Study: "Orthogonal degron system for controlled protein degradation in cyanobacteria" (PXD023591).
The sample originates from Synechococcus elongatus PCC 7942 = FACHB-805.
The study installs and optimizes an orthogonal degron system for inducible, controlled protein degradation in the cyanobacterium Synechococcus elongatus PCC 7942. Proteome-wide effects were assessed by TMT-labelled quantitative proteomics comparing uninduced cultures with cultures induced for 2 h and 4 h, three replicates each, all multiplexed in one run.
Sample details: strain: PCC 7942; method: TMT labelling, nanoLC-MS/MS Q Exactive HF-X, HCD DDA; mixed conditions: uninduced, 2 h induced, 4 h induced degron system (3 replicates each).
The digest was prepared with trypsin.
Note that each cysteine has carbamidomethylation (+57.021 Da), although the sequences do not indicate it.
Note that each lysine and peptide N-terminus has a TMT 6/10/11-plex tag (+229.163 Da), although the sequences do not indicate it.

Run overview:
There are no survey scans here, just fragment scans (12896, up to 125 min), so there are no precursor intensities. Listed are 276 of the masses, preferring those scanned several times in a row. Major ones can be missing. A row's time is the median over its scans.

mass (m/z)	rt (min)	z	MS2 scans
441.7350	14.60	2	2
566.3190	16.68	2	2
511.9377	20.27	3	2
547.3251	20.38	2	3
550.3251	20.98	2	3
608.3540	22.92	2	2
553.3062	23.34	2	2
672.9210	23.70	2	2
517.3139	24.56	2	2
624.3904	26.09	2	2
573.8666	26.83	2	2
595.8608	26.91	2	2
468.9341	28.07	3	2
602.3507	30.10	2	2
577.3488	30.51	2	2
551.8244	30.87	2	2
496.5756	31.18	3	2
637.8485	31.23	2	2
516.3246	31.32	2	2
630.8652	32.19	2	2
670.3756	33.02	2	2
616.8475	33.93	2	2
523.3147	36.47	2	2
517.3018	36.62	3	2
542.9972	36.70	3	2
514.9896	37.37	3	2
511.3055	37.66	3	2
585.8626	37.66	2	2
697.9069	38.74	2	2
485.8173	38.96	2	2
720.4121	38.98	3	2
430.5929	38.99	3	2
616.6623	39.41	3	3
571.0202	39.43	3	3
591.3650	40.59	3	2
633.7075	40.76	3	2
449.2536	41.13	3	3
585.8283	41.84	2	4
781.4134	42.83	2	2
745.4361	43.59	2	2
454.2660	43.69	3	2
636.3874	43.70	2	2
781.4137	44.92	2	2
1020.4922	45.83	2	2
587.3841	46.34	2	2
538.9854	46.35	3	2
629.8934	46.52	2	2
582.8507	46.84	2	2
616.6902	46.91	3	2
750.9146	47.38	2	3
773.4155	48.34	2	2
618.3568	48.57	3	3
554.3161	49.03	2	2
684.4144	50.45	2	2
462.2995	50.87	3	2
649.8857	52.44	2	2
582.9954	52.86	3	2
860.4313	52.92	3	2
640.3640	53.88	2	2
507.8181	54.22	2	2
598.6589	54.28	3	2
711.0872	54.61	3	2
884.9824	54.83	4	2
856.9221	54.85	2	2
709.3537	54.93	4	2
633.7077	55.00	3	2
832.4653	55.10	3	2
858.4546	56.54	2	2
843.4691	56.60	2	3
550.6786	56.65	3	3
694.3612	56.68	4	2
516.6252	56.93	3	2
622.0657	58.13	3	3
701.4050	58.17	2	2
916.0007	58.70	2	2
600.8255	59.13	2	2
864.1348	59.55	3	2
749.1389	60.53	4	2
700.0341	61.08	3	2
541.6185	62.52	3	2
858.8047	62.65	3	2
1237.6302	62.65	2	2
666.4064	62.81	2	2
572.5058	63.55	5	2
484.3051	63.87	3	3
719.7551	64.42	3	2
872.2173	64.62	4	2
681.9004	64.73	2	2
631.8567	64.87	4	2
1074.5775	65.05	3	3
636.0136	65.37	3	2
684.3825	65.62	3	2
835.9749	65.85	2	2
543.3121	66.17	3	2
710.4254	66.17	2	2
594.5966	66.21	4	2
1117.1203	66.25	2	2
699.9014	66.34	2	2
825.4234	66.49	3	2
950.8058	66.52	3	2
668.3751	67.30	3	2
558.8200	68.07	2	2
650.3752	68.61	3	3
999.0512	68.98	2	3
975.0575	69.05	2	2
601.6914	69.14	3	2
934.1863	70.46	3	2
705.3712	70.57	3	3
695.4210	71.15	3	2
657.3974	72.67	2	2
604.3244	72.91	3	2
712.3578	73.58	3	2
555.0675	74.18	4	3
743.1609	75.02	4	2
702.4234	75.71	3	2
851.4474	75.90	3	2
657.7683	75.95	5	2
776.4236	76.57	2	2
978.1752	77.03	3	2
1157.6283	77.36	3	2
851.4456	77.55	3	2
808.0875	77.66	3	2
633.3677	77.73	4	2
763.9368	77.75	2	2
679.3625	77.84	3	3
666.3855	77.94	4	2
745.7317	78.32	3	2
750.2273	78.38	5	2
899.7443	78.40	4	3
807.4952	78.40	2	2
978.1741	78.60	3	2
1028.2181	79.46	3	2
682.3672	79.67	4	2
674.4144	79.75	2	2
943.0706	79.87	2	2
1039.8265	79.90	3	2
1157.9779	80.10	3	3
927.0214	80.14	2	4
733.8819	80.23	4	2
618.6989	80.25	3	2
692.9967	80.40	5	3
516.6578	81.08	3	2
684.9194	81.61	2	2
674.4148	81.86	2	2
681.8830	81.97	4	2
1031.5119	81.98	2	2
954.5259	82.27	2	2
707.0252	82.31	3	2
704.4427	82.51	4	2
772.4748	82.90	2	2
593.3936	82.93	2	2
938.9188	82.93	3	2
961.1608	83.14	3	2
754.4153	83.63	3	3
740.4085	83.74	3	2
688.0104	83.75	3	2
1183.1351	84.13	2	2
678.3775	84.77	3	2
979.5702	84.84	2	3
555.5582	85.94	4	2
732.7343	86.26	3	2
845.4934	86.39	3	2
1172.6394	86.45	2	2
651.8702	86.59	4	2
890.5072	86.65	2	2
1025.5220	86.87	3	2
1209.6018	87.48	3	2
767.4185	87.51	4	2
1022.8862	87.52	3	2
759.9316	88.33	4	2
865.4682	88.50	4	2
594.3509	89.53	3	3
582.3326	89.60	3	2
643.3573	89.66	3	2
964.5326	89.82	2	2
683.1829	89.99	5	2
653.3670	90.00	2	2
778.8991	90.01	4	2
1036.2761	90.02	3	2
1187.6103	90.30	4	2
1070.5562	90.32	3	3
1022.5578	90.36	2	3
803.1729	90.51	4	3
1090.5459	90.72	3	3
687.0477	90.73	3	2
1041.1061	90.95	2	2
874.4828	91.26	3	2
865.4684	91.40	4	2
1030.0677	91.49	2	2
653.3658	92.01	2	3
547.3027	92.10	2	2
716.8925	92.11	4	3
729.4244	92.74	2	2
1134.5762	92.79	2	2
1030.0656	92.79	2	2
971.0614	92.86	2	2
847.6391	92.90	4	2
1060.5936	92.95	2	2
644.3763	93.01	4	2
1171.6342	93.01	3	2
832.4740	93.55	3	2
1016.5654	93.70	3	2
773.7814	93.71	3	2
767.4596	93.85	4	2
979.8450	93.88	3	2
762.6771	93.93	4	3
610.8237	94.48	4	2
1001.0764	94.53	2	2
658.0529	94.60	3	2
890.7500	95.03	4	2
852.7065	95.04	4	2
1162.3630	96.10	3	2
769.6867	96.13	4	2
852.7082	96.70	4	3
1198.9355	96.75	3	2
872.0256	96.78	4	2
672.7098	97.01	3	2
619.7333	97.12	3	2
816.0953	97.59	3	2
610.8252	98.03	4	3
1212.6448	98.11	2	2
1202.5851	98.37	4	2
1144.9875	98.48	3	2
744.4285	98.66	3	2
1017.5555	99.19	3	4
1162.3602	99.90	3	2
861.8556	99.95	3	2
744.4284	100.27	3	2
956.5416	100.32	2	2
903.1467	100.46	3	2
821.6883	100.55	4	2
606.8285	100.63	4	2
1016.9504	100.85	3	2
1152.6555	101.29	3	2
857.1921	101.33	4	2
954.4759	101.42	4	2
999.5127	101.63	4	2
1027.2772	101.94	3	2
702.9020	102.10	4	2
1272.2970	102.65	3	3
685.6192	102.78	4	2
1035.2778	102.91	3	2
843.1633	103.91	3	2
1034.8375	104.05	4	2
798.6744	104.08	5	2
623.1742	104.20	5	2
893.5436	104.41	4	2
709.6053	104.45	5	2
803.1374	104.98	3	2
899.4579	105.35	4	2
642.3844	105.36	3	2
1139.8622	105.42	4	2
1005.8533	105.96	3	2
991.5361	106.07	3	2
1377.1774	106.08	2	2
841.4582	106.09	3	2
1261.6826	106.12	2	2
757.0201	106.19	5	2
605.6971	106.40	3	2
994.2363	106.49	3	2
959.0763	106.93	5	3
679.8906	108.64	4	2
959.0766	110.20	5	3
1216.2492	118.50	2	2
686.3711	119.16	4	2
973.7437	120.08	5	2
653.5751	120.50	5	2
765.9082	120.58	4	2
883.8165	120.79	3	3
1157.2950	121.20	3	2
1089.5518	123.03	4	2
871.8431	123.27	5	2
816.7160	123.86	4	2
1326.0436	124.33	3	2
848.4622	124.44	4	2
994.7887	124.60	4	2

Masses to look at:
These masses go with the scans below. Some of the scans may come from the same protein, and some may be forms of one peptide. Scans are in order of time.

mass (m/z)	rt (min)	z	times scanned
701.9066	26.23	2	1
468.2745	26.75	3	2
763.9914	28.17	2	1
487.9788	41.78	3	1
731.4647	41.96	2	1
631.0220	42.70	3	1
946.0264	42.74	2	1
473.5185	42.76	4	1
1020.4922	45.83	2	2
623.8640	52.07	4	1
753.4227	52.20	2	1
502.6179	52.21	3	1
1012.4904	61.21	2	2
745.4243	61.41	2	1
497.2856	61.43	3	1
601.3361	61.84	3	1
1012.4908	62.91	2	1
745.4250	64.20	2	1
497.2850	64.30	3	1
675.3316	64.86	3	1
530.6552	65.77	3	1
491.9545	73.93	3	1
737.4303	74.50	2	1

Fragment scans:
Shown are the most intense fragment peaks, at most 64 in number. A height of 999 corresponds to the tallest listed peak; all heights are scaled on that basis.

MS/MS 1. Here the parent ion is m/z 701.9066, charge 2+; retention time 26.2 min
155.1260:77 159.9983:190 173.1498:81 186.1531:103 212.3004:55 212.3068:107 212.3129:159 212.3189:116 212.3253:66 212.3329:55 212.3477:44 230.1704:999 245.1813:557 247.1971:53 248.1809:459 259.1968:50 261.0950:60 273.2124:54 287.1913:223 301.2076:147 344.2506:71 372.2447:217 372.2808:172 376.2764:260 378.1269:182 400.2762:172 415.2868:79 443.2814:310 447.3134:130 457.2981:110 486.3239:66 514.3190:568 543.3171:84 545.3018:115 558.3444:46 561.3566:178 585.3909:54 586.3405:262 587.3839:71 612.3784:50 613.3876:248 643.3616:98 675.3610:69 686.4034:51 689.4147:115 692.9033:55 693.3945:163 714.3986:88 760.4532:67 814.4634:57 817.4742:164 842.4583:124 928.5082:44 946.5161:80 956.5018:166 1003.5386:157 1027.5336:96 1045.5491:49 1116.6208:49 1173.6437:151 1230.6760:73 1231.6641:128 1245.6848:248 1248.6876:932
Call: GLGEGAQNAK
ID confidence: almost certain
Protein: Large ribosomal subunit protein uL5 (rplE, Q31L19)
Annotation:
* 230.17 = whole tag
* 259.20 = a1
* 287.19 = b1
* 372.28 = a2
* 376.28 = y1
* 400.28 = b2
* 447.31 = y2
* 457.30 = b3
* 558.34 = a4
* 561.36 = y3
* 586.34 = b4
* 643.36 = b5
* 686.40 = a6
* 689.41 = y4
* 692.90 = parent-H2O++
* 693.39 = parent-NH3++
* 714.40 = b6
* 760.45 = y5
* 814.46 = a7
* 817.47 = y6
* 842.46 = b7
* 928.51 = y7-H2O
* 946.52 = y7
* 956.50 = b8
* 1003.54 = y8
* 1027.53 = b9
* 1116.62 = y9

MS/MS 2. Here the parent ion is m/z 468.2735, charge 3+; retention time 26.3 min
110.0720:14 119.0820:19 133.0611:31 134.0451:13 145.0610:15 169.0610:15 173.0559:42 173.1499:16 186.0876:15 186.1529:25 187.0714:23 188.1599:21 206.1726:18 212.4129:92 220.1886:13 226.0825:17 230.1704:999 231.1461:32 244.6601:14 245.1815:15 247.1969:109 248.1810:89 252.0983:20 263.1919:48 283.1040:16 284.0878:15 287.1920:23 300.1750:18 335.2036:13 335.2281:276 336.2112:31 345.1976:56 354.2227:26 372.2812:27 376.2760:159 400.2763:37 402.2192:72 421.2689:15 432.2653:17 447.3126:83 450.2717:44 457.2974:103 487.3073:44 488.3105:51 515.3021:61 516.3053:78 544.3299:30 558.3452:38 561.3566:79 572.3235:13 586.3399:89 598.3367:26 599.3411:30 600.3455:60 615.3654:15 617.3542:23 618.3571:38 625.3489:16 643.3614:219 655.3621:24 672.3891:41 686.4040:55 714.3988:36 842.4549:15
Same neutral mass as scan 1, in a different charge state and at about the same time. Recurring here: scan 1's b3, b4, b5, b6, b7, y1, y2 and y3.
Call: GLGEGAQNAK
ID confidence: almost certain
Protein: Large ribosomal subunit protein uL5 (rplE, Q31L19)
Annotation:
* 230.17 = whole tag
* 287.19 = b1
* 372.28 = a2
* 376.28 = y1
* 400.28 = b2
* 447.31 = y2
* 457.30 = b3
* 544.33 = y3-NH3
* 558.35 = a4
* 561.36 = y3
* 586.34 = b4
* 615.37 = a5
* 625.35 = b5-H2O
* 643.36 = b5
* 672.39 = y4-NH3
* 686.40 = a6
* 714.40 = b6
* 842.45 = b7

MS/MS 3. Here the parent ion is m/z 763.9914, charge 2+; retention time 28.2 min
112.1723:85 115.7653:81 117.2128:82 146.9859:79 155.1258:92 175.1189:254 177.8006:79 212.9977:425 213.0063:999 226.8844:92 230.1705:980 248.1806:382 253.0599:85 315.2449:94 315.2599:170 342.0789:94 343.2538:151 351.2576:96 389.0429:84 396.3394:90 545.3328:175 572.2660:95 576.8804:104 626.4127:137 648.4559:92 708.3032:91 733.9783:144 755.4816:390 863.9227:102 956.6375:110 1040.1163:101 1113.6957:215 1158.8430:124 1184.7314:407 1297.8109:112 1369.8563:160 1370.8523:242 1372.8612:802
Call: IAGQKPVVTR
ID confidence: almost certain
Protein: Large ribosomal subunit protein uL5 (rplE, Q31L19)
Annotation:
* 175.12 = y1
* 230.17 = whole tag
* 315.26 = a1
* 343.25 = b1
* 576.88 = b7++
* 626.41 = b8++
* 755.48 = parent-NH3++
* 956.64 = b5
* 1113.70 = y8
* 1184.73 = y9

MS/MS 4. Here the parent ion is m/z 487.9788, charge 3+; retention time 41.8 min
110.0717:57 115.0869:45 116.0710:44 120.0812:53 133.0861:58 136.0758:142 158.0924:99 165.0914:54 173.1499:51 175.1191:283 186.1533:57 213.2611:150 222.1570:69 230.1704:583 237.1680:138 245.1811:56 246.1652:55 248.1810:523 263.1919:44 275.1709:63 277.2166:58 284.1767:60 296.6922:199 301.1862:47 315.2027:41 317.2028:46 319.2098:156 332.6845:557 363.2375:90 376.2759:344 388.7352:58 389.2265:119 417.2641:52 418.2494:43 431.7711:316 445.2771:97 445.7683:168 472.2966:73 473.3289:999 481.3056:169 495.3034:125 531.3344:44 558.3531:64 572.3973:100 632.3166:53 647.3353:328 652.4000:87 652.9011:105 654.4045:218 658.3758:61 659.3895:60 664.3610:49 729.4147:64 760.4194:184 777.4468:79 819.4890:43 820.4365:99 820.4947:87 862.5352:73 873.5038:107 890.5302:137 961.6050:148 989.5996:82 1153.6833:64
Call: YRDIIVPK
ID confidence: almost certain
Protein: Large ribosomal subunit protein uL5 (rplE, Q31L19)
Annotation:
* 136.08 = imm. Y
* 230.17 = whole tag
* 237.17 = y2++
* 275.17 = b2++
* 332.68 = b3++
* 376.28 = y1
* 389.23 = b4++
* 445.77 = b5++
* 473.33 = y2
* 495.30 = b6++
* 572.40 = y3
* 647.34 = b3-NH3
* 664.36 = b3
* 760.42 = b4-NH3
* 777.45 = b4
* 862.54 = a5
* 873.50 = b5-NH3
* 890.53 = b5
* 961.61 = a6
* 989.60 = b6

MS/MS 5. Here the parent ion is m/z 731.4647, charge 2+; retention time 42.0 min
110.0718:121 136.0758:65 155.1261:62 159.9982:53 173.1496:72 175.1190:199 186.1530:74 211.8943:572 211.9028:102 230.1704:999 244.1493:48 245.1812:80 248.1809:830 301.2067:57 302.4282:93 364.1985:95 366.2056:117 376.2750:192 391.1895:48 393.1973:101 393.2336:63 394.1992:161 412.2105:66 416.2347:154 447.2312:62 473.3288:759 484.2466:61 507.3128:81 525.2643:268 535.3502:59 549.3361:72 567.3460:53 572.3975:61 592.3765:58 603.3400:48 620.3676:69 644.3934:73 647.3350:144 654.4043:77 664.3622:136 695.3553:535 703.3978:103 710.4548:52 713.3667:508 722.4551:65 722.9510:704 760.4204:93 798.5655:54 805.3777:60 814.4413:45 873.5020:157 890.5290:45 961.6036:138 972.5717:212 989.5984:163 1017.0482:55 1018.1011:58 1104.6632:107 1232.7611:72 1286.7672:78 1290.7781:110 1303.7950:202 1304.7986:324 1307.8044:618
Same neutral mass as scan 4, at another charge and at about the same time. Recurring here: that scan's b3, b5, b6, y1, y2 and y3.
Call: YRDIIVPK
ID confidence: almost certain
Protein: Large ribosomal subunit protein uL5 (rplE, Q31L19)
Annotation:
* 136.08 = imm. Y
* 230.17 = whole tag
* 376.28 = y1
* 393.23 = b1
* 473.33 = y2
* 535.35 = y7++
* 549.34 = b2
* 572.40 = y3
* 647.34 = b3-NH3
* 664.36 = b3
* 722.46 = parent-H2O++
* 722.95 = parent-NH3++
* 760.42 = b4-NH3
* 798.57 = y5
* 873.50 = b5-NH3
* 890.53 = b5
* 961.60 = a6
* 972.57 = b6-NH3
* 989.60 = b6

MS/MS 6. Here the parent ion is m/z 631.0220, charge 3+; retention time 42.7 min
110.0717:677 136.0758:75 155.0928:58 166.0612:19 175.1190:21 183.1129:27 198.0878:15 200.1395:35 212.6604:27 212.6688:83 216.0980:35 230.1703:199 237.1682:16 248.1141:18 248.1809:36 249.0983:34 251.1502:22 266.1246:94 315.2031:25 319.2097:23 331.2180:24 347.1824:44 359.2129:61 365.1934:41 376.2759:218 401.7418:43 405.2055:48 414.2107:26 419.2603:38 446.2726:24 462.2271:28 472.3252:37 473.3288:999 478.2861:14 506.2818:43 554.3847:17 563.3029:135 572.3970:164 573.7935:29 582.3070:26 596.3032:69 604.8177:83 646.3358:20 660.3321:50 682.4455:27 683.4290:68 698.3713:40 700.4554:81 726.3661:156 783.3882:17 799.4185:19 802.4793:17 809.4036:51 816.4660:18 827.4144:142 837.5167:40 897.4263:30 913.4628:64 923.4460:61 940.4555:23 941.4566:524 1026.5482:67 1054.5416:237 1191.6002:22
Call: EFGYTNIHQVPK
ID confidence: almost certain
Protein: Large ribosomal subunit protein uL5 (rplE, Q31L19)
Annotation:
* 110.07 = imm. H
* 136.08 = imm. Y
* 198.09 = internal-TN-H2O
* 216.10 = internal-TN
* 230.17 = whole tag
* 237.17 = y2++
* 251.15 = internal-IH
* 266.12 = internal-HQ
* 331.22 = a1
* 359.21 = b1
* 365.19 = internal-NIH
* 376.28 = y1
* 419.26 = y5++
* 473.33 = y2
* 478.29 = a2
* 506.28 = b2
* 554.38 = y3-H2O
* 563.30 = b3
* 572.40 = y3
* 596.30 = b8++
* 660.33 = b9++
* 682.45 = y4-H2O
* 683.43 = y4-NH3
* 698.37 = a4
* 700.46 = y4
* 726.37 = b4
* 799.42 = a5
* 809.40 = b5-H2O
* 827.41 = b5
* 837.52 = y5
* 913.46 = a6
* 923.45 = b6-H2O
* 941.46 = b6
* 1026.55 = a7
* 1054.54 = b7
* 1191.60 = b8

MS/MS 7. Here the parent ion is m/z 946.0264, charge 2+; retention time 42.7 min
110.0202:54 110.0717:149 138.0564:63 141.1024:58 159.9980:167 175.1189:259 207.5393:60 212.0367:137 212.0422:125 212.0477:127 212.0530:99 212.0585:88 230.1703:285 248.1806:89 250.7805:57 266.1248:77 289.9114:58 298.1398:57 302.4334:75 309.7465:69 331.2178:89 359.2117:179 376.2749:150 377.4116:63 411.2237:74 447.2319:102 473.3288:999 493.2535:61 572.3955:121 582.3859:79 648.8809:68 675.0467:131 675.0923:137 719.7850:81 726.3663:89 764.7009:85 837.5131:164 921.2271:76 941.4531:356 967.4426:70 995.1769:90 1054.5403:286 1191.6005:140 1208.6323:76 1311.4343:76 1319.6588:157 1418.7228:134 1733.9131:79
The same neutral mass as scan 6, at another charge and at about the same time. The peaks in common include that scan's b4, b6, b7, b8, y1, y2, y3 and y5.
Call: EFGYTNIHQVPK
ID confidence: almost certain
Protein: Large ribosomal subunit protein uL5 (rplE, Q31L19)
Annotation:
* 110.07 = imm. H
* 230.17 = whole tag
* 266.12 = internal-HQ
* 331.22 = a1
* 359.21 = b1
* 376.27 = y1
* 473.33 = y2
* 493.25 = internal-NIHQ
* 572.40 = y3
* 726.37 = b4
* 837.51 = y5
* 941.45 = b6
* 1054.54 = b7
* 1191.60 = b8
* 1319.66 = b9
* 1418.72 = b10

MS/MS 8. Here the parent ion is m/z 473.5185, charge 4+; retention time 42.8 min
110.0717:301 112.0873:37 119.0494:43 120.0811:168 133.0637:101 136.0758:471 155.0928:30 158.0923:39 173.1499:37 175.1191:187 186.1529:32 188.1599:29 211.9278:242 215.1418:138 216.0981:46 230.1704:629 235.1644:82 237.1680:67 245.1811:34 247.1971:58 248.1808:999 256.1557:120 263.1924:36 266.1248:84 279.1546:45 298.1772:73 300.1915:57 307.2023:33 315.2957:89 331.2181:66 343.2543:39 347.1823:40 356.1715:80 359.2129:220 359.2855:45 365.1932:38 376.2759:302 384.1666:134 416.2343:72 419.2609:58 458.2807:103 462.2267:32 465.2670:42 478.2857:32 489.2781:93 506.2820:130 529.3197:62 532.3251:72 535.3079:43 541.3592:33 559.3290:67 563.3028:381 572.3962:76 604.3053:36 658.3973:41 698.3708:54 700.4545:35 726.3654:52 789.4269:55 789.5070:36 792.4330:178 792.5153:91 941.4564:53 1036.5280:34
Same neutral mass as scan 6, at another charge and at about the same time. The peaks in common include that scan's b3, b4, b6, y1, y2++, y3, y4 and y5++.
Call: EFGYTNIHQVPK
ID confidence: almost certain
Protein: Large ribosomal subunit protein uL5 (rplE, Q31L19)
Annotation:
* 110.07 = imm. H
* 120.08 = imm. F
* 136.08 = imm. Y
* 230.17 = whole tag
* 237.17 = y2++
* 331.22 = a1
* 359.21 = b1
* 365.19 = internal-NIH
* 376.28 = y1
* 419.26 = y5++
* 478.29 = a2
* 506.28 = b2
* 535.31 = a3
* 563.30 = b3
* 572.40 = y3
* 698.37 = a4
* 700.45 = y4
* 726.37 = b4
* 941.46 = b6
* 1036.53 = b7-H2O

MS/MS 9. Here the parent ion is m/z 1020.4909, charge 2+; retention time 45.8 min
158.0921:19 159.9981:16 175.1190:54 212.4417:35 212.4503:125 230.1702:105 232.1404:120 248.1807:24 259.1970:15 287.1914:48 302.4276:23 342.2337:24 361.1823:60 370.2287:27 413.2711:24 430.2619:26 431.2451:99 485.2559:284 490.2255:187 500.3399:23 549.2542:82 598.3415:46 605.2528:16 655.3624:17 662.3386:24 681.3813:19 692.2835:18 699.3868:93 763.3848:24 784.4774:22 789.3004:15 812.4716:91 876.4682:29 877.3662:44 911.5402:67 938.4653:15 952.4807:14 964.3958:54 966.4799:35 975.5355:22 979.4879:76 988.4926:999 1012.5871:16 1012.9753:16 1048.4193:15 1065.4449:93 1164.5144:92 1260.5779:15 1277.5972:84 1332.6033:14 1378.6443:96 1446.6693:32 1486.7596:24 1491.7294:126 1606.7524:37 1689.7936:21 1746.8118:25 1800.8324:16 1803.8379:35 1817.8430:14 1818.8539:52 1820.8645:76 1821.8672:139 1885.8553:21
Call: GM[+15.9949]DITIVTSANSDEEGR
ID confidence: almost certain
Protein: Large ribosomal subunit protein uL5 (rplE, Q31L19)
Annotation:
* 158.09 = y1-NH3
* 175.12 = y1
* 230.17 = whole tag
* 232.14 = y2
* 259.20 = a1
* 287.19 = b1
* 361.18 = y3
* 370.23 = b2-CH4SO
* 485.26 = b3-CH4SO
* 490.23 = y4
* 549.25 = b3
* 598.34 = b4-CH4SO
* 605.25 = y5
* 662.34 = b4
* 692.28 = y6
* 699.39 = b5-CH4SO
* 763.38 = b5
* 789.30 = y7-NH3
* 812.47 = b6-CH4SO
* 876.47 = b6
* 877.37 = y8
* 911.54 = b7-CH4SO
* 964.40 = y9
* 975.54 = b7
* 988.49 = parent-CH4SO++
* 1012.59 = b8-CH4SO
* 1048.42 = y10-NH3
* 1065.44 = y10
* 1164.51 = y11
* 1260.58 = y12-NH3
* 1277.60 = y12
* 1378.64 = y13
* 1486.76 = b13-CH4SO
* 1491.73 = y14
* 1606.75 = y15
* 1689.79 = y16-CH4SO

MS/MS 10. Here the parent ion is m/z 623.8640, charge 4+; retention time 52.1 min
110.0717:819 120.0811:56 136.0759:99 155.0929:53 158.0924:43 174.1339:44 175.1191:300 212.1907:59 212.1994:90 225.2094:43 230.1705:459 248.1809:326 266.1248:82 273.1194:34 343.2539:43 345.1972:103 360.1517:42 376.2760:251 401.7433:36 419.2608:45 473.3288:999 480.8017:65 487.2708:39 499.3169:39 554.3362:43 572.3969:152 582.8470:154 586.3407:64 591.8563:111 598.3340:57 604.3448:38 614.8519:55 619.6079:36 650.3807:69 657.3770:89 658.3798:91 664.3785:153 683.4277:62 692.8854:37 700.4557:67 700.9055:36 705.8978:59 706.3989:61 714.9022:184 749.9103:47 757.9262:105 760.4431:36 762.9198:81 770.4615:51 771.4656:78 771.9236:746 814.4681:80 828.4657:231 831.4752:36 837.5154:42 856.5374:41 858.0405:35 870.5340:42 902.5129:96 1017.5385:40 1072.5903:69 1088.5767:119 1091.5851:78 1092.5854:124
Against scan 8, the neutral mass is about 601.38 Da heavier. The peaks in common include scan 8's y1, y3, y4 and y5++.
Call: LMKEFGYTNIHQVPK
ID confidence: almost certain
Protein: Large ribosomal subunit protein uL5 (rplE, Q31L19)
Annotation:
* 110.07 = imm. H
* 120.08 = imm. F
* 136.08 = imm. Y
* 230.17 = whole tag
* 266.12 = internal-HQ
* 343.25 = b1
* 376.28 = y1
* 419.26 = y5++
* 473.33 = y2
* 480.80 = b4++
* 554.34 = b5++
* 572.40 = y3
* 582.85 = b6++
* 598.33 = b11+++
* 619.61 = parent-NH3++++
* 664.38 = b7++
* 683.43 = y4-NH3
* 700.46 = y4
* 705.90 = b8-H2O++
* 706.40 = b14+++
* 714.90 = b8++
* 757.93 = y11-H2O++
* 762.92 = b9-H2O++
* 771.92 = b9++
* 828.47 = b10++
* 837.52 = y5
Likely also present: DAAVAIVSDR/2 at m/z 623.35, with y1 175.12, b3 487.27, b4 586.34, b5 657.38, b6 770.46

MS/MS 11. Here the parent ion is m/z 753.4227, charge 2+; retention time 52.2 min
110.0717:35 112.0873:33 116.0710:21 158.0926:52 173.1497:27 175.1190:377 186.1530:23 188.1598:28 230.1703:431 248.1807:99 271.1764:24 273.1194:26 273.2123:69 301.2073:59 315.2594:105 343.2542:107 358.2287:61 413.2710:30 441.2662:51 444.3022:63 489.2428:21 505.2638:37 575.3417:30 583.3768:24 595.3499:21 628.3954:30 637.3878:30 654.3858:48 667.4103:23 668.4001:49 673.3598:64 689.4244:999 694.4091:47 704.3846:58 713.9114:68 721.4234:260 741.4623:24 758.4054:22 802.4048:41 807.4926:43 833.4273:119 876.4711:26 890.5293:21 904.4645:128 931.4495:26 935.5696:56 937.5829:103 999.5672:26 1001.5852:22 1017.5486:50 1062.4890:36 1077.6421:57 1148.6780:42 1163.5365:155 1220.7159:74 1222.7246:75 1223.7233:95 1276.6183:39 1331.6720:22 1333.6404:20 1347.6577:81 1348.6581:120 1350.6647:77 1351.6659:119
Call: AGM[+15.9949]PVGLM[+15.9949]VTLR
ID confidence: highly likely
Protein: Large ribosomal subunit protein uL5 (rplE, Q31L19)
Annotation:
* 112.09 = imm. R-NH3
* 158.09 = y1-NH3
* 175.12 = y1
* 230.17 = whole tag
* 271.18 = y2-NH3
* 273.21 = a1
* 301.21 = b1
* 358.23 = b2
* 441.27 = b3-CH4SO
* 505.26 = b3
* 637.39 = b5-CH4SO
* 694.41 = b6-CH4SO
* 721.42 = parent-CH4SO++
* 741.46 = y7-CH4SO
* 758.41 = b6
* 807.49 = b7-CH4SO
* 937.58 = y9-CH4SO
* 1001.59 = y9

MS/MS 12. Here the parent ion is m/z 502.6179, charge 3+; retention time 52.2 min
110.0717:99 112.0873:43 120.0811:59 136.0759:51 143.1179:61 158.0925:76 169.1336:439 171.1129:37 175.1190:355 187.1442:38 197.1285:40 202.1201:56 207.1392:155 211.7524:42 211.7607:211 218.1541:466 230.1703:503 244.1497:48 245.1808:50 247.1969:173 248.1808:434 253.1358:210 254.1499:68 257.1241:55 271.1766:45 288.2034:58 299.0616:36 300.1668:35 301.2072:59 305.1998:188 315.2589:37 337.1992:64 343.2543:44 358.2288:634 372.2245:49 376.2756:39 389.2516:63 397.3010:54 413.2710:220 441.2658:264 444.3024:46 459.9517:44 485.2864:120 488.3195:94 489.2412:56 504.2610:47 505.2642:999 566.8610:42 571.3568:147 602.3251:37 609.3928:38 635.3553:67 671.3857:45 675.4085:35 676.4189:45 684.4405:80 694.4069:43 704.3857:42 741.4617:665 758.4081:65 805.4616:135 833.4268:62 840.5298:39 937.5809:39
The same neutral mass as scan 11, at another charge and at about the same time. Recurring here: that scan's b1, b2, b3, b6 and y1.
Call: AGM[+15.9949]PVGLM[+15.9949]VTLR
ID confidence: almost certain
Protein: Large ribosomal subunit protein uL5 (rplE, Q31L19)
Annotation:
* 112.09 = imm. R-NH3
* 158.09 = y1-NH3
* 175.12 = y1
* 230.17 = whole tag
* 254.15 = internal-PVG
* 271.18 = y2-NH3
* 288.20 = y2
* 301.21 = b1
* 358.23 = b2
* 372.22 = y3-NH3
* 389.25 = y3
* 441.27 = b3-CH4SO
* 488.32 = y4
* 505.26 = b3
* 571.36 = y5-CH4SO
* 635.36 = y5
* 684.44 = y6-CH4SO
* 694.41 = b6-CH4SO
* 741.46 = y7-CH4SO
* 758.41 = b6
* 805.46 = y7
* 840.53 = y8-CH4SO
* 937.58 = y9-CH4SO

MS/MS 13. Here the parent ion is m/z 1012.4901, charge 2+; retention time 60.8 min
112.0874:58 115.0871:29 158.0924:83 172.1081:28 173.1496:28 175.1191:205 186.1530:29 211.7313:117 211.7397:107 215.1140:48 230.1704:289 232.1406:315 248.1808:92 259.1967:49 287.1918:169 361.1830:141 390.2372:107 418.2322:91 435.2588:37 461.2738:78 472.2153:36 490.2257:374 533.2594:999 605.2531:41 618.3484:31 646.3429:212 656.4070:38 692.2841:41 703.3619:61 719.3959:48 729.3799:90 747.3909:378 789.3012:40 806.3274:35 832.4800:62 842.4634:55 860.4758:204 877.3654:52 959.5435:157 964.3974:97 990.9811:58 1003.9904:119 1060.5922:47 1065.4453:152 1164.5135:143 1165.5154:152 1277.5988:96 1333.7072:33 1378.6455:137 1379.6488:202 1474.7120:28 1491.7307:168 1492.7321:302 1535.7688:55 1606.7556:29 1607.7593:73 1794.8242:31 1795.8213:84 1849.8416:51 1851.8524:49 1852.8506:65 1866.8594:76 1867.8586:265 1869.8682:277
Compared with scan 9, this peptide measures about 16.00 Da lighter. Shared peaks include scan 9's y8, y9, y10, y11, y12, y13, y14 and y15. Shifted by that mass: that scan's b3 to 533.26, b4 to 646.34, b5 to 747.39, b6 to 860.48, b7 to 959.54.
Call: GMDITIVTSANSDEEGR
ID confidence: almost certain
Protein: Large ribosomal subunit protein uL5 (rplE, Q31L19)
Annotation:
* 112.09 = imm. R-NH3
* 158.09 = y1-NH3
* 175.12 = y1
* 215.11 = y2-NH3
* 230.17 = whole tag
* 232.14 = y2
* 259.20 = a1
* 287.19 = b1
* 361.18 = y3
* 390.24 = a2
* 418.23 = b2
* 472.22 = y4-H2O
* 490.23 = y4
* 533.26 = b3
* 605.25 = y5
* 618.35 = a4
* 646.34 = b4
* 692.28 = y6
* 719.40 = a5
* 729.38 = b5-H2O
* 747.39 = b5
* 789.30 = y7-NH3
* 806.33 = y7
* 832.48 = a6
* 842.46 = b6-H2O
* 860.48 = b6
* 877.37 = y8
* 959.54 = b7
* 964.40 = y9
* 1003.99 = parent-NH3++
* 1060.59 = b8
* 1065.45 = y10
* 1164.51 = y11
* 1165.52 = y11 iso1
* 1277.60 = y12
* 1378.65 = y13
* 1379.65 = y13 iso1
* 1474.71 = y14-NH3
* 1491.73 = y14
* 1492.73 = y14 iso1
* 1606.76 = y15

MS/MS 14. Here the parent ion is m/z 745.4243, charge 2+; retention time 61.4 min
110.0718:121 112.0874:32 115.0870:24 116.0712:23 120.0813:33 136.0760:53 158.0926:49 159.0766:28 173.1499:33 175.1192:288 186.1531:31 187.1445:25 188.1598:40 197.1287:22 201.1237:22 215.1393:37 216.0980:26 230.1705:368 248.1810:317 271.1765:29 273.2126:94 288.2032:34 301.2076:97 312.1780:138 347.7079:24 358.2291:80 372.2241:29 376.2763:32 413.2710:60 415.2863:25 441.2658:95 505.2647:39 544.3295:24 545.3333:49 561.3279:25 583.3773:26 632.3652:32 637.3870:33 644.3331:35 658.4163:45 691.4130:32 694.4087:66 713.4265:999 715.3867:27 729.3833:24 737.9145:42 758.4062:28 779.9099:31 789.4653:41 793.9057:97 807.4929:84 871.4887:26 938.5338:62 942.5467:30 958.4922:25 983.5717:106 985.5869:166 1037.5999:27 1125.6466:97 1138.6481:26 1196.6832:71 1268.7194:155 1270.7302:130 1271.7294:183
Relative to scan 11, the neutral mass is about 16.00 Da lighter. Shared peaks include scan 11's b1, b2, b3, b6 and y1. Shifted by that mass: that scan's y9 to 985.59.
Call: AGM[+15.9949]PVGLMVTLR
ID confidence: almost certain
Protein: Large ribosomal subunit protein uL5 (rplE, Q31L19)
Annotation:
* 112.09 = imm. R-NH3
* 158.09 = y1-NH3
* 175.12 = y1
* 230.17 = whole tag
* 271.18 = y2-NH3
* 273.21 = a1
* 288.20 = y2
* 301.21 = b1
* 358.23 = b2
* 372.22 = y3-NH3
* 441.27 = b3-CH4SO
* 505.26 = b3
* 637.39 = b5-CH4SO
* 694.41 = b6-CH4SO
* 713.43 = parent-CH4SO++
* 758.41 = b6
* 789.47 = y7
* 807.49 = b7-CH4SO
* 871.49 = b7
* 938.53 = b8-CH4SO
* 985.59 = y9
* 1037.60 = b9-CH4SO
* 1125.65 = y11-CH4SO
* 1138.65 = b10-CH4SO

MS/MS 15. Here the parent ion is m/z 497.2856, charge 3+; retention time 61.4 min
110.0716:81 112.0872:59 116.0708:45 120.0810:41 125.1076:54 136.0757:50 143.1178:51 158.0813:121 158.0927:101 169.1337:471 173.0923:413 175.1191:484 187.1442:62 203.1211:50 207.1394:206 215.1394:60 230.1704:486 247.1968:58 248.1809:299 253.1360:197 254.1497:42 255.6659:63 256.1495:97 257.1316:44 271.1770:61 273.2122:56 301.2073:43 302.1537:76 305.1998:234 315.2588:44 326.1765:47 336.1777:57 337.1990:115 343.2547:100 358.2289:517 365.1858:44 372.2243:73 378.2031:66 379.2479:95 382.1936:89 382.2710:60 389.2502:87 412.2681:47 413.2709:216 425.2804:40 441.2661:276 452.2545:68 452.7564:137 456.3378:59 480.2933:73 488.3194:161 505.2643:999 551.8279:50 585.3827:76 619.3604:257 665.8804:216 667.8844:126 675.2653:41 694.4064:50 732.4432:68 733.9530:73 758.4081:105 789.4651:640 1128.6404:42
Same neutral mass as scan 14, in a different charge state and at about the same time. Shared peaks include scan 14's b1, b2, b3, b6, y1 and y7.
Call: AGM[+15.9949]PVGLMVTLR
ID confidence: almost certain
Protein: Large ribosomal subunit protein uL5 (rplE, Q31L19)
Annotation:
* 112.09 = imm. R-NH3
* 158.09 = y1-NH3
* 175.12 = y1
* 230.17 = whole tag
* 254.15 = internal-PVG
* 271.18 = y2-NH3
* 273.21 = a1
* 301.21 = b1
* 302.15 = internal-GLM
* 358.23 = b2
* 372.22 = y3-NH3
* 389.25 = y3
* 441.27 = b3-CH4SO
* 488.32 = y4
* 505.26 = b3
* 619.36 = y5
* 694.41 = b6-CH4SO
* 732.44 = y6
* 758.41 = b6
* 789.47 = y7

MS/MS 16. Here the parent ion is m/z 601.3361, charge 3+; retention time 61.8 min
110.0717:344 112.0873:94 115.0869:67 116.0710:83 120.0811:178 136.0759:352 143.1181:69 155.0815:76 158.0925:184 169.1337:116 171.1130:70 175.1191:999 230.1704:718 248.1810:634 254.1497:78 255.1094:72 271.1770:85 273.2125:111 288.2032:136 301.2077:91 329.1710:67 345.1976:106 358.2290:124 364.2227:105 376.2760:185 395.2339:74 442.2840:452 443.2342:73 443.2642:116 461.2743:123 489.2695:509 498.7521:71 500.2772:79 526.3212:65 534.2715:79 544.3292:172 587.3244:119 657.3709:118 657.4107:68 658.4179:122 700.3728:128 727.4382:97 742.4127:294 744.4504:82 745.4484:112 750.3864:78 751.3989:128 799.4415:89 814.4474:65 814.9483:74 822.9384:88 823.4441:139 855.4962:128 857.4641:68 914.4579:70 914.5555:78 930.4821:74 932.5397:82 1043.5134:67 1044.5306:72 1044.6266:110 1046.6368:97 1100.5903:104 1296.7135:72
Relative to scan 12, the neutral mass is about 296.15 Da heavier. Shared peaks include that scan's b1, b2 and y1.
Call: AGMPVGLMVTLRGDR
ID confidence: highly likely
Protein: Large ribosomal subunit protein uL5 (rplE, Q31L19)
Annotation:
* 112.09 = imm. R-NH3
* 158.09 = y1-NH3
* 175.12 = y1
* 230.17 = whole tag
* 254.15 = internal-PVG
* 273.21 = a1
* 301.21 = b1
* 358.23 = b2
* 461.27 = a3
* 489.27 = b3
* 657.37 = y12++
* 700.37 = y6-NH3
* 742.41 = b6
* 751.40 = y14++
* 799.44 = y7-NH3
* 814.45 = b14++
* 814.95 = b14++ iso1
* 855.50 = b7
* 930.48 = y8-NH3
* 1100.59 = y10-NH3
* 1296.71 = y12-NH3

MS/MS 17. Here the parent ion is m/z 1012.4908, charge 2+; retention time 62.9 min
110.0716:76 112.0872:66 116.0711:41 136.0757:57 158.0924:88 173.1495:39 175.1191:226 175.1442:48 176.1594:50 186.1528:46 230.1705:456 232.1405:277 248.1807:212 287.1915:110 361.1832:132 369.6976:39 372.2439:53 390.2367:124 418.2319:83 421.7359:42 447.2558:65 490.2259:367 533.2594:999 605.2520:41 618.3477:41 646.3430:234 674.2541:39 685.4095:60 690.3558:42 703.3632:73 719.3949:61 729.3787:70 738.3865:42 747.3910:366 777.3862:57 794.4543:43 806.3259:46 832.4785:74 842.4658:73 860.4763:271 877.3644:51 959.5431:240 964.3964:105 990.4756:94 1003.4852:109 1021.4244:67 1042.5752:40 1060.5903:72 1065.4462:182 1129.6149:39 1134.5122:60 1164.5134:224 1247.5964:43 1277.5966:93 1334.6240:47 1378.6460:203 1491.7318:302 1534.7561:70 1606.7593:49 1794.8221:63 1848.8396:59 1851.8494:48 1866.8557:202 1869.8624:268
The same precursor as scan 13, but 2 min later. Recurring here: that scan's y8, y9, y10, y11, y12, y13, y14 and y15.
Call: GMDITIVTSANSDEEGR
ID confidence: almost certain
Protein: Large ribosomal subunit protein uL5 (rplE, Q31L19)
Annotation:
* 112.09 = imm. R-NH3
* 158.09 = y1-NH3
* 175.12 = y1
* 230.17 = whole tag
* 232.14 = y2
* 287.19 = b1
* 361.18 = y3
* 390.24 = a2
* 418.23 = b2
* 490.23 = y4
* 533.26 = b3
* 605.25 = y5
* 618.35 = a4
* 646.34 = b4
* 719.39 = a5
* 729.38 = b5-H2O
* 747.39 = b5
* 806.33 = y7
* 832.48 = a6
* 842.47 = b6-H2O
* 860.48 = b6
* 877.36 = y8
* 959.54 = b7
* 964.40 = y9
* 1003.49 = parent-H2O++
* 1042.58 = b8-H2O
* 1060.59 = b8
* 1065.45 = y10
* 1129.61 = b9-H2O
* 1164.51 = y11
* 1277.60 = y12
* 1378.65 = y13
* 1491.73 = y14
* 1534.76 = b13
* 1606.76 = y15

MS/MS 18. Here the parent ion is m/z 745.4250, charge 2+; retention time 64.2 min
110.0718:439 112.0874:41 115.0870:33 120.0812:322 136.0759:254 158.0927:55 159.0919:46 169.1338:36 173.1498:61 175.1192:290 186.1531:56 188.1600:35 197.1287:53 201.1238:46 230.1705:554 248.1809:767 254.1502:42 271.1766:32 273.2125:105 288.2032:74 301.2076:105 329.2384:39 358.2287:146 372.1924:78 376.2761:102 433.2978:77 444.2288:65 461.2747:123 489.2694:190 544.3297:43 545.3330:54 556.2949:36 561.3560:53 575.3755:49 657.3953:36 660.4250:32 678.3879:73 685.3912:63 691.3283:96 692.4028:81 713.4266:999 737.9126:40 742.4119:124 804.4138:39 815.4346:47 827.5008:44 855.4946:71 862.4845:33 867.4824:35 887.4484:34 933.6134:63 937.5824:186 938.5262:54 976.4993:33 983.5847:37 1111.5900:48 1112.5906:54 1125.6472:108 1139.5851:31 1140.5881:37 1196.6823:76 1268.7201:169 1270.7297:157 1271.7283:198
The same neutral mass as scan 15, at another charge, but 3 min later. A modification may sit on another residue here, which would move the fragments between the two sites. The peaks in common include that scan's b1, b2 and y1.
Call: AGMPVGLM[+15.9949]VTLR
ID confidence: almost certain
Protein: Large ribosomal subunit protein uL5 (rplE, Q31L19)
Annotation:
* 112.09 = imm. R-NH3
* 158.09 = y1-NH3
* 175.12 = y1
* 230.17 = whole tag
* 271.18 = y2-NH3
* 273.21 = a1
* 288.20 = y2
* 301.21 = b1
* 358.23 = b2
* 461.27 = a3
* 489.27 = b3
* 657.40 = a5
* 685.39 = b5
* 713.43 = parent-CH4SO++
* 742.41 = b6
* 827.50 = a7
* 855.49 = b7
* 937.58 = y9-CH4SO
* 1125.65 = y11-CH4SO

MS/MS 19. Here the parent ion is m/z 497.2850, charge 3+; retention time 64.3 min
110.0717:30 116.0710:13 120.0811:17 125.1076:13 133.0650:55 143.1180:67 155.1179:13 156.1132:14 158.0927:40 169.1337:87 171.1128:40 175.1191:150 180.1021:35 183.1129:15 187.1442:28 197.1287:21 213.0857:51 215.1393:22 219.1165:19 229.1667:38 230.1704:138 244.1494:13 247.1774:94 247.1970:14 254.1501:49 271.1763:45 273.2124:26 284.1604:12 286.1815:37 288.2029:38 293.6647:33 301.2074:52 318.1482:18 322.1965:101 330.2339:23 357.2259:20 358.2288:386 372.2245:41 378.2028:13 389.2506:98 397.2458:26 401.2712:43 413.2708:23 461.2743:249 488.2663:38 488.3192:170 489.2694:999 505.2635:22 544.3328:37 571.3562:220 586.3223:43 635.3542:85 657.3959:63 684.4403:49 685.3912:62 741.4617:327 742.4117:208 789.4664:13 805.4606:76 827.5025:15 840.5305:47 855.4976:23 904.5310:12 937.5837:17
Same neutral mass as scan 14, in a different charge state, but 3 min later. A modification may sit on another residue here, which would move the fragments between the two sites. The peaks in common include that scan's b1, b2, y1 and y2.
Call: AGMPVGLM[+15.9949]VTLR
ID confidence: almost certain
Protein: Large ribosomal subunit protein uL5 (rplE, Q31L19)
Annotation:
* 143.12 = internal-GL-CO
* 158.09 = y1-NH3
* 169.13 = internal-PV-CO
* 171.11 = internal-GL
* 175.12 = y1
* 187.14 = internal-TL-CO
* 197.13 = internal-PV
* 215.14 = internal-TL
* 230.17 = whole tag
* 254.15 = internal-PVG
* 271.18 = y2-NH3
* 273.21 = a1
* 288.20 = y2
* 301.21 = b1
* 318.15 = internal-GLM[+15.9949]
* 330.23 = a2
* 358.23 = b2
* 372.22 = y3-NH3
* 389.25 = y3
* 461.27 = a3
* 488.32 = y4
* 489.27 = b3
* 571.36 = y5-CH4SO
* 586.32 = b4
* 635.35 = y5
* 657.40 = a5
* 684.44 = y6-CH4SO
* 685.39 = b5
* 741.46 = y7-CH4SO
* 742.41 = b6
* 805.46 = y7
* 827.50 = a7
* 840.53 = y8-CH4SO
* 855.50 = b7
* 904.53 = y8
* 937.58 = y9-CH4SO

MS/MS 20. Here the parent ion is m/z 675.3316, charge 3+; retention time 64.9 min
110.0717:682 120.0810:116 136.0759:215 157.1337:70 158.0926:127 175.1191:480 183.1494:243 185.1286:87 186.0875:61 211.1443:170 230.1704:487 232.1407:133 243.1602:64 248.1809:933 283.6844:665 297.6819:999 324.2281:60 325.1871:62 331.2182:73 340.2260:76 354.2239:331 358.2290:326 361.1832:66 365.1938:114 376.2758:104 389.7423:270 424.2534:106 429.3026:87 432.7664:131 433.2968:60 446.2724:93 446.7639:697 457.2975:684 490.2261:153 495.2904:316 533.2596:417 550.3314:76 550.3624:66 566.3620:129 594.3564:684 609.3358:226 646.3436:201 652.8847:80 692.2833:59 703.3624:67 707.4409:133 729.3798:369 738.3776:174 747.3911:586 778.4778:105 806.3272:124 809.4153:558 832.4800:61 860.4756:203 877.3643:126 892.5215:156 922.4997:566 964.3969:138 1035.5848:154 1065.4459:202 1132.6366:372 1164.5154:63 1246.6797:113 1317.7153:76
Same neutral mass as scan 17, in a different charge state, but 2 min later. The peaks in common include that scan's y2, y3, y4, y7, y8, y9, y10 and y11.
Call: GMDITIVTSANSDEEGR
ID confidence: almost certain
Protein: Large ribosomal subunit protein uL5 (rplE, Q31L19)
Annotation:
* 158.09 = y1-NH3
* 175.12 = y1
* 230.17 = whole tag
* 232.14 = y2
* 361.18 = y3
* 490.23 = y4
* 533.26 = b3
* 646.34 = b4
* 692.28 = y6
* 729.38 = b5-H2O
* 747.39 = b5
* 806.33 = y7
* 832.48 = a6
* 860.48 = b6
* 877.36 = y8
* 964.40 = y9
* 1065.45 = y10
* 1164.52 = y11

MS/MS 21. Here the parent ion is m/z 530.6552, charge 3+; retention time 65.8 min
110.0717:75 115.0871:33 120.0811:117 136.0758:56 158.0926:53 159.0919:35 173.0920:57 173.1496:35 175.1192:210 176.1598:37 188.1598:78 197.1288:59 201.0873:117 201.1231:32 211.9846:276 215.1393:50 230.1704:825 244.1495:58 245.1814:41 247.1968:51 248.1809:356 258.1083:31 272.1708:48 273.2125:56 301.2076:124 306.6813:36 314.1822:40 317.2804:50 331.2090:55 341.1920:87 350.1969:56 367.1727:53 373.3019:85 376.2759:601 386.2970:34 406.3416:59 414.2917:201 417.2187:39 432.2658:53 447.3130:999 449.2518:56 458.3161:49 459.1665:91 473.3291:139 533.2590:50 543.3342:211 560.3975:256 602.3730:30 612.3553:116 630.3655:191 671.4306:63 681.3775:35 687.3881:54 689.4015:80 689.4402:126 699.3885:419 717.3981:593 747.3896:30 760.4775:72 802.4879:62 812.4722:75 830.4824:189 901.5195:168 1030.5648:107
Call: ALESSLAEIAK
ID confidence: almost certain
Protein: Large ribosomal subunit protein uL5 (rplE, Q31L19)
Annotation:
* 173.09 = internal-AE-CO
* 201.09 = internal-AE
* 201.12 = internal-SL
* 230.17 = whole tag
* 273.21 = a1
* 301.21 = b1
* 376.28 = y1
* 386.30 = a2
* 414.29 = b2
* 447.31 = y2
* 543.33 = b3
* 560.40 = y3
* 602.37 = a4
* 612.36 = b4-H2O
* 630.37 = b4
* 671.43 = y4-H2O
* 689.40 = a5
* 689.44 = y4
* 699.39 = b5-H2O
* 717.40 = b5
* 760.48 = y5
* 802.49 = a6
* 812.47 = b6-H2O
* 830.48 = b6
* 901.52 = b7
* 1030.56 = b8

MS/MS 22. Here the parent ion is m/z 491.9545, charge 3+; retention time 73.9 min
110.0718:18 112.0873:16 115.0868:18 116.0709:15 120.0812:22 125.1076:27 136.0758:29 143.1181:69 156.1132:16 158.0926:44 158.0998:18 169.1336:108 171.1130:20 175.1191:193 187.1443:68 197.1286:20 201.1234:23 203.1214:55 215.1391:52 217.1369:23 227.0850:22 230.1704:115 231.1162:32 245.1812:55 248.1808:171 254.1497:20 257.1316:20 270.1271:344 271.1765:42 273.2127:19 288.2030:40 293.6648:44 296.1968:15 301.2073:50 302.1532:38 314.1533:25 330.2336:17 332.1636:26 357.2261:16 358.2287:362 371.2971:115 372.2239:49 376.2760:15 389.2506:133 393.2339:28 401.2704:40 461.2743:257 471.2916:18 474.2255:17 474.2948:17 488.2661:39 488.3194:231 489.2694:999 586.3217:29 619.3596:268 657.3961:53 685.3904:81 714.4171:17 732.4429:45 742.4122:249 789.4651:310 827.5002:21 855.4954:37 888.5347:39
Relative to scan 19, the neutral mass is about 15.99 Da lighter. Recurring here: that scan's b4, b5, b6, b7, y1, y2, y3 and y4. Moved by the same mass: that scan's y5 to 619.36, y7 to 789.47, y8 to 888.53.
Call: AGMPVGLMVTLR
ID confidence: almost certain
Protein: Large ribosomal subunit protein uL5 (rplE, Q31L19)
Annotation:
* 112.09 = imm. R-NH3
* 143.12 = internal-GL-CO
* 158.09 = y1-NH3
* 169.13 = internal-PV-CO
* 171.11 = internal-GL
* 175.12 = y1
* 187.14 = internal-TL-CO
* 197.13 = internal-PV
* 201.12 = internal-VT
* 203.12 = internal-MV-CO
* 215.14 = internal-TL
* 230.17 = whole tag
* 231.12 = internal-MV
* 254.15 = internal-PVG
* 271.18 = y2-NH3
* 273.21 = a1
* 288.20 = y2
* 301.21 = b1
* 302.15 = internal-GLM
* 314.15 = internal-MVT-H2O
* 330.23 = a2
* 332.16 = internal-MVT
* 358.23 = b2
* 372.22 = y3-NH3
* 389.25 = y3
* 461.27 = a3
* 471.29 = y4-NH3
* 488.32 = y4
* 489.27 = b3
* 586.32 = b4
* 619.36 = y5
* 657.40 = a5
* 685.39 = b5
* 714.42 = a6
* 732.44 = y6
* 742.41 = b6
* 789.47 = y7
* 827.50 = a7
* 855.50 = b7
* 888.53 = y8

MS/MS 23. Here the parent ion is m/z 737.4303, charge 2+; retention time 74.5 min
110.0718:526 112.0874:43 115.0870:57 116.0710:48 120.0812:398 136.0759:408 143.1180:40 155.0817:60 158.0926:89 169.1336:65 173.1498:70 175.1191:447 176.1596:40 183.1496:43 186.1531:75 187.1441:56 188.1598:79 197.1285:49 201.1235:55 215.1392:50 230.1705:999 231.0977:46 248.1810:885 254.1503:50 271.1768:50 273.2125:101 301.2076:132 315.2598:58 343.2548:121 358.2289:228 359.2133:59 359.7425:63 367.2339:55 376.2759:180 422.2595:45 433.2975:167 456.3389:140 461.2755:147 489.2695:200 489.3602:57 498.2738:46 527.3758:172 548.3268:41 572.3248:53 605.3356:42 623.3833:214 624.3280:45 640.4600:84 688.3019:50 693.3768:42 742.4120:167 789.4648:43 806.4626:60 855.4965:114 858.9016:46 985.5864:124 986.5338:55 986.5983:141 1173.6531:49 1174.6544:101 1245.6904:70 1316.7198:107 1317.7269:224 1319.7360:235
The same neutral mass as scan 22, in a different charge state. Recurring here: scan 22's b1, b2, b3, b6, b7, y1 and y7.
Call: AGMPVGLMVTLR
ID confidence: almost certain
Protein: Large ribosomal subunit protein uL5 (rplE, Q31L19)
Annotation:
* 112.09 = imm. R-NH3
* 158.09 = y1-NH3
* 175.12 = y1
* 230.17 = whole tag
* 254.15 = internal-PVG
* 271.18 = y2-NH3
* 273.21 = a1
* 301.21 = b1
* 358.23 = b2
* 367.23 = internal-PVGL
* 461.28 = a3
* 489.27 = b3
* 498.27 = internal-PVGLM
* 742.41 = b6
* 789.46 = y7
* 855.50 = b7
* 985.59 = y9
* 986.53 = b8
* 986.60 = y9 iso1
* 1173.65 = y11

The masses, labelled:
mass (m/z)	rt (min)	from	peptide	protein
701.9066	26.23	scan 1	GLGEGAQNAK	rplE
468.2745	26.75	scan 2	GLGEGAQNAK	rplE
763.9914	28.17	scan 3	IAGQKPVVTR	rplE
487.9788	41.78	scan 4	YRDIIVPK	rplE
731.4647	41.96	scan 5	YRDIIVPK	rplE
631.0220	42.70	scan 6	EFGYTNIHQVPK	rplE
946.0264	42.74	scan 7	EFGYTNIHQVPK	rplE
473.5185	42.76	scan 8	EFGYTNIHQVPK	rplE
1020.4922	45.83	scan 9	GM[+15.9949]DITIVTSANSDEEGR	rplE
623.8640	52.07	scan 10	LMKEFGYTNIHQVPK	rplE
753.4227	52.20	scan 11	AGM[+15.9949]PVGLM[+15.9949]VTLR	rplE
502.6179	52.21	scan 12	AGM[+15.9949]PVGLM[+15.9949]VTLR	rplE
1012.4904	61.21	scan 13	GMDITIVTSANSDEEGR	rplE
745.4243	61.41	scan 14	AGM[+15.9949]PVGLMVTLR	rplE
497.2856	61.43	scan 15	AGM[+15.9949]PVGLMVTLR	rplE
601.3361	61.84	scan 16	AGMPVGLMVTLRGDR	rplE
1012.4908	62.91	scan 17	GMDITIVTSANSDEEGR	rplE
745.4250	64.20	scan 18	AGMPVGLM[+15.9949]VTLR	rplE
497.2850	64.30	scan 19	AGMPVGLM[+15.9949]VTLR	rplE
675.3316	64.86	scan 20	GMDITIVTSANSDEEGR	rplE
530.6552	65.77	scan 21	ALESSLAEIAK	rplE
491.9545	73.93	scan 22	AGMPVGLMVTLR	rplE
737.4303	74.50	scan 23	AGMPVGLMVTLR	rplE

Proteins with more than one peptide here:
- Scans 1, 2, 3, 4, 5, 6, 7, 8, 9, 10, 11, 12, 13, 14, 15, 16, 17, 18, 19, 20, 21, 22 and 23: 9 peptides of Large ribosomal subunit protein uL5 (rplE, Q31L19). These scans cover residues 7-29, 38-68, 80-94 and 150-166 of its 179 residues.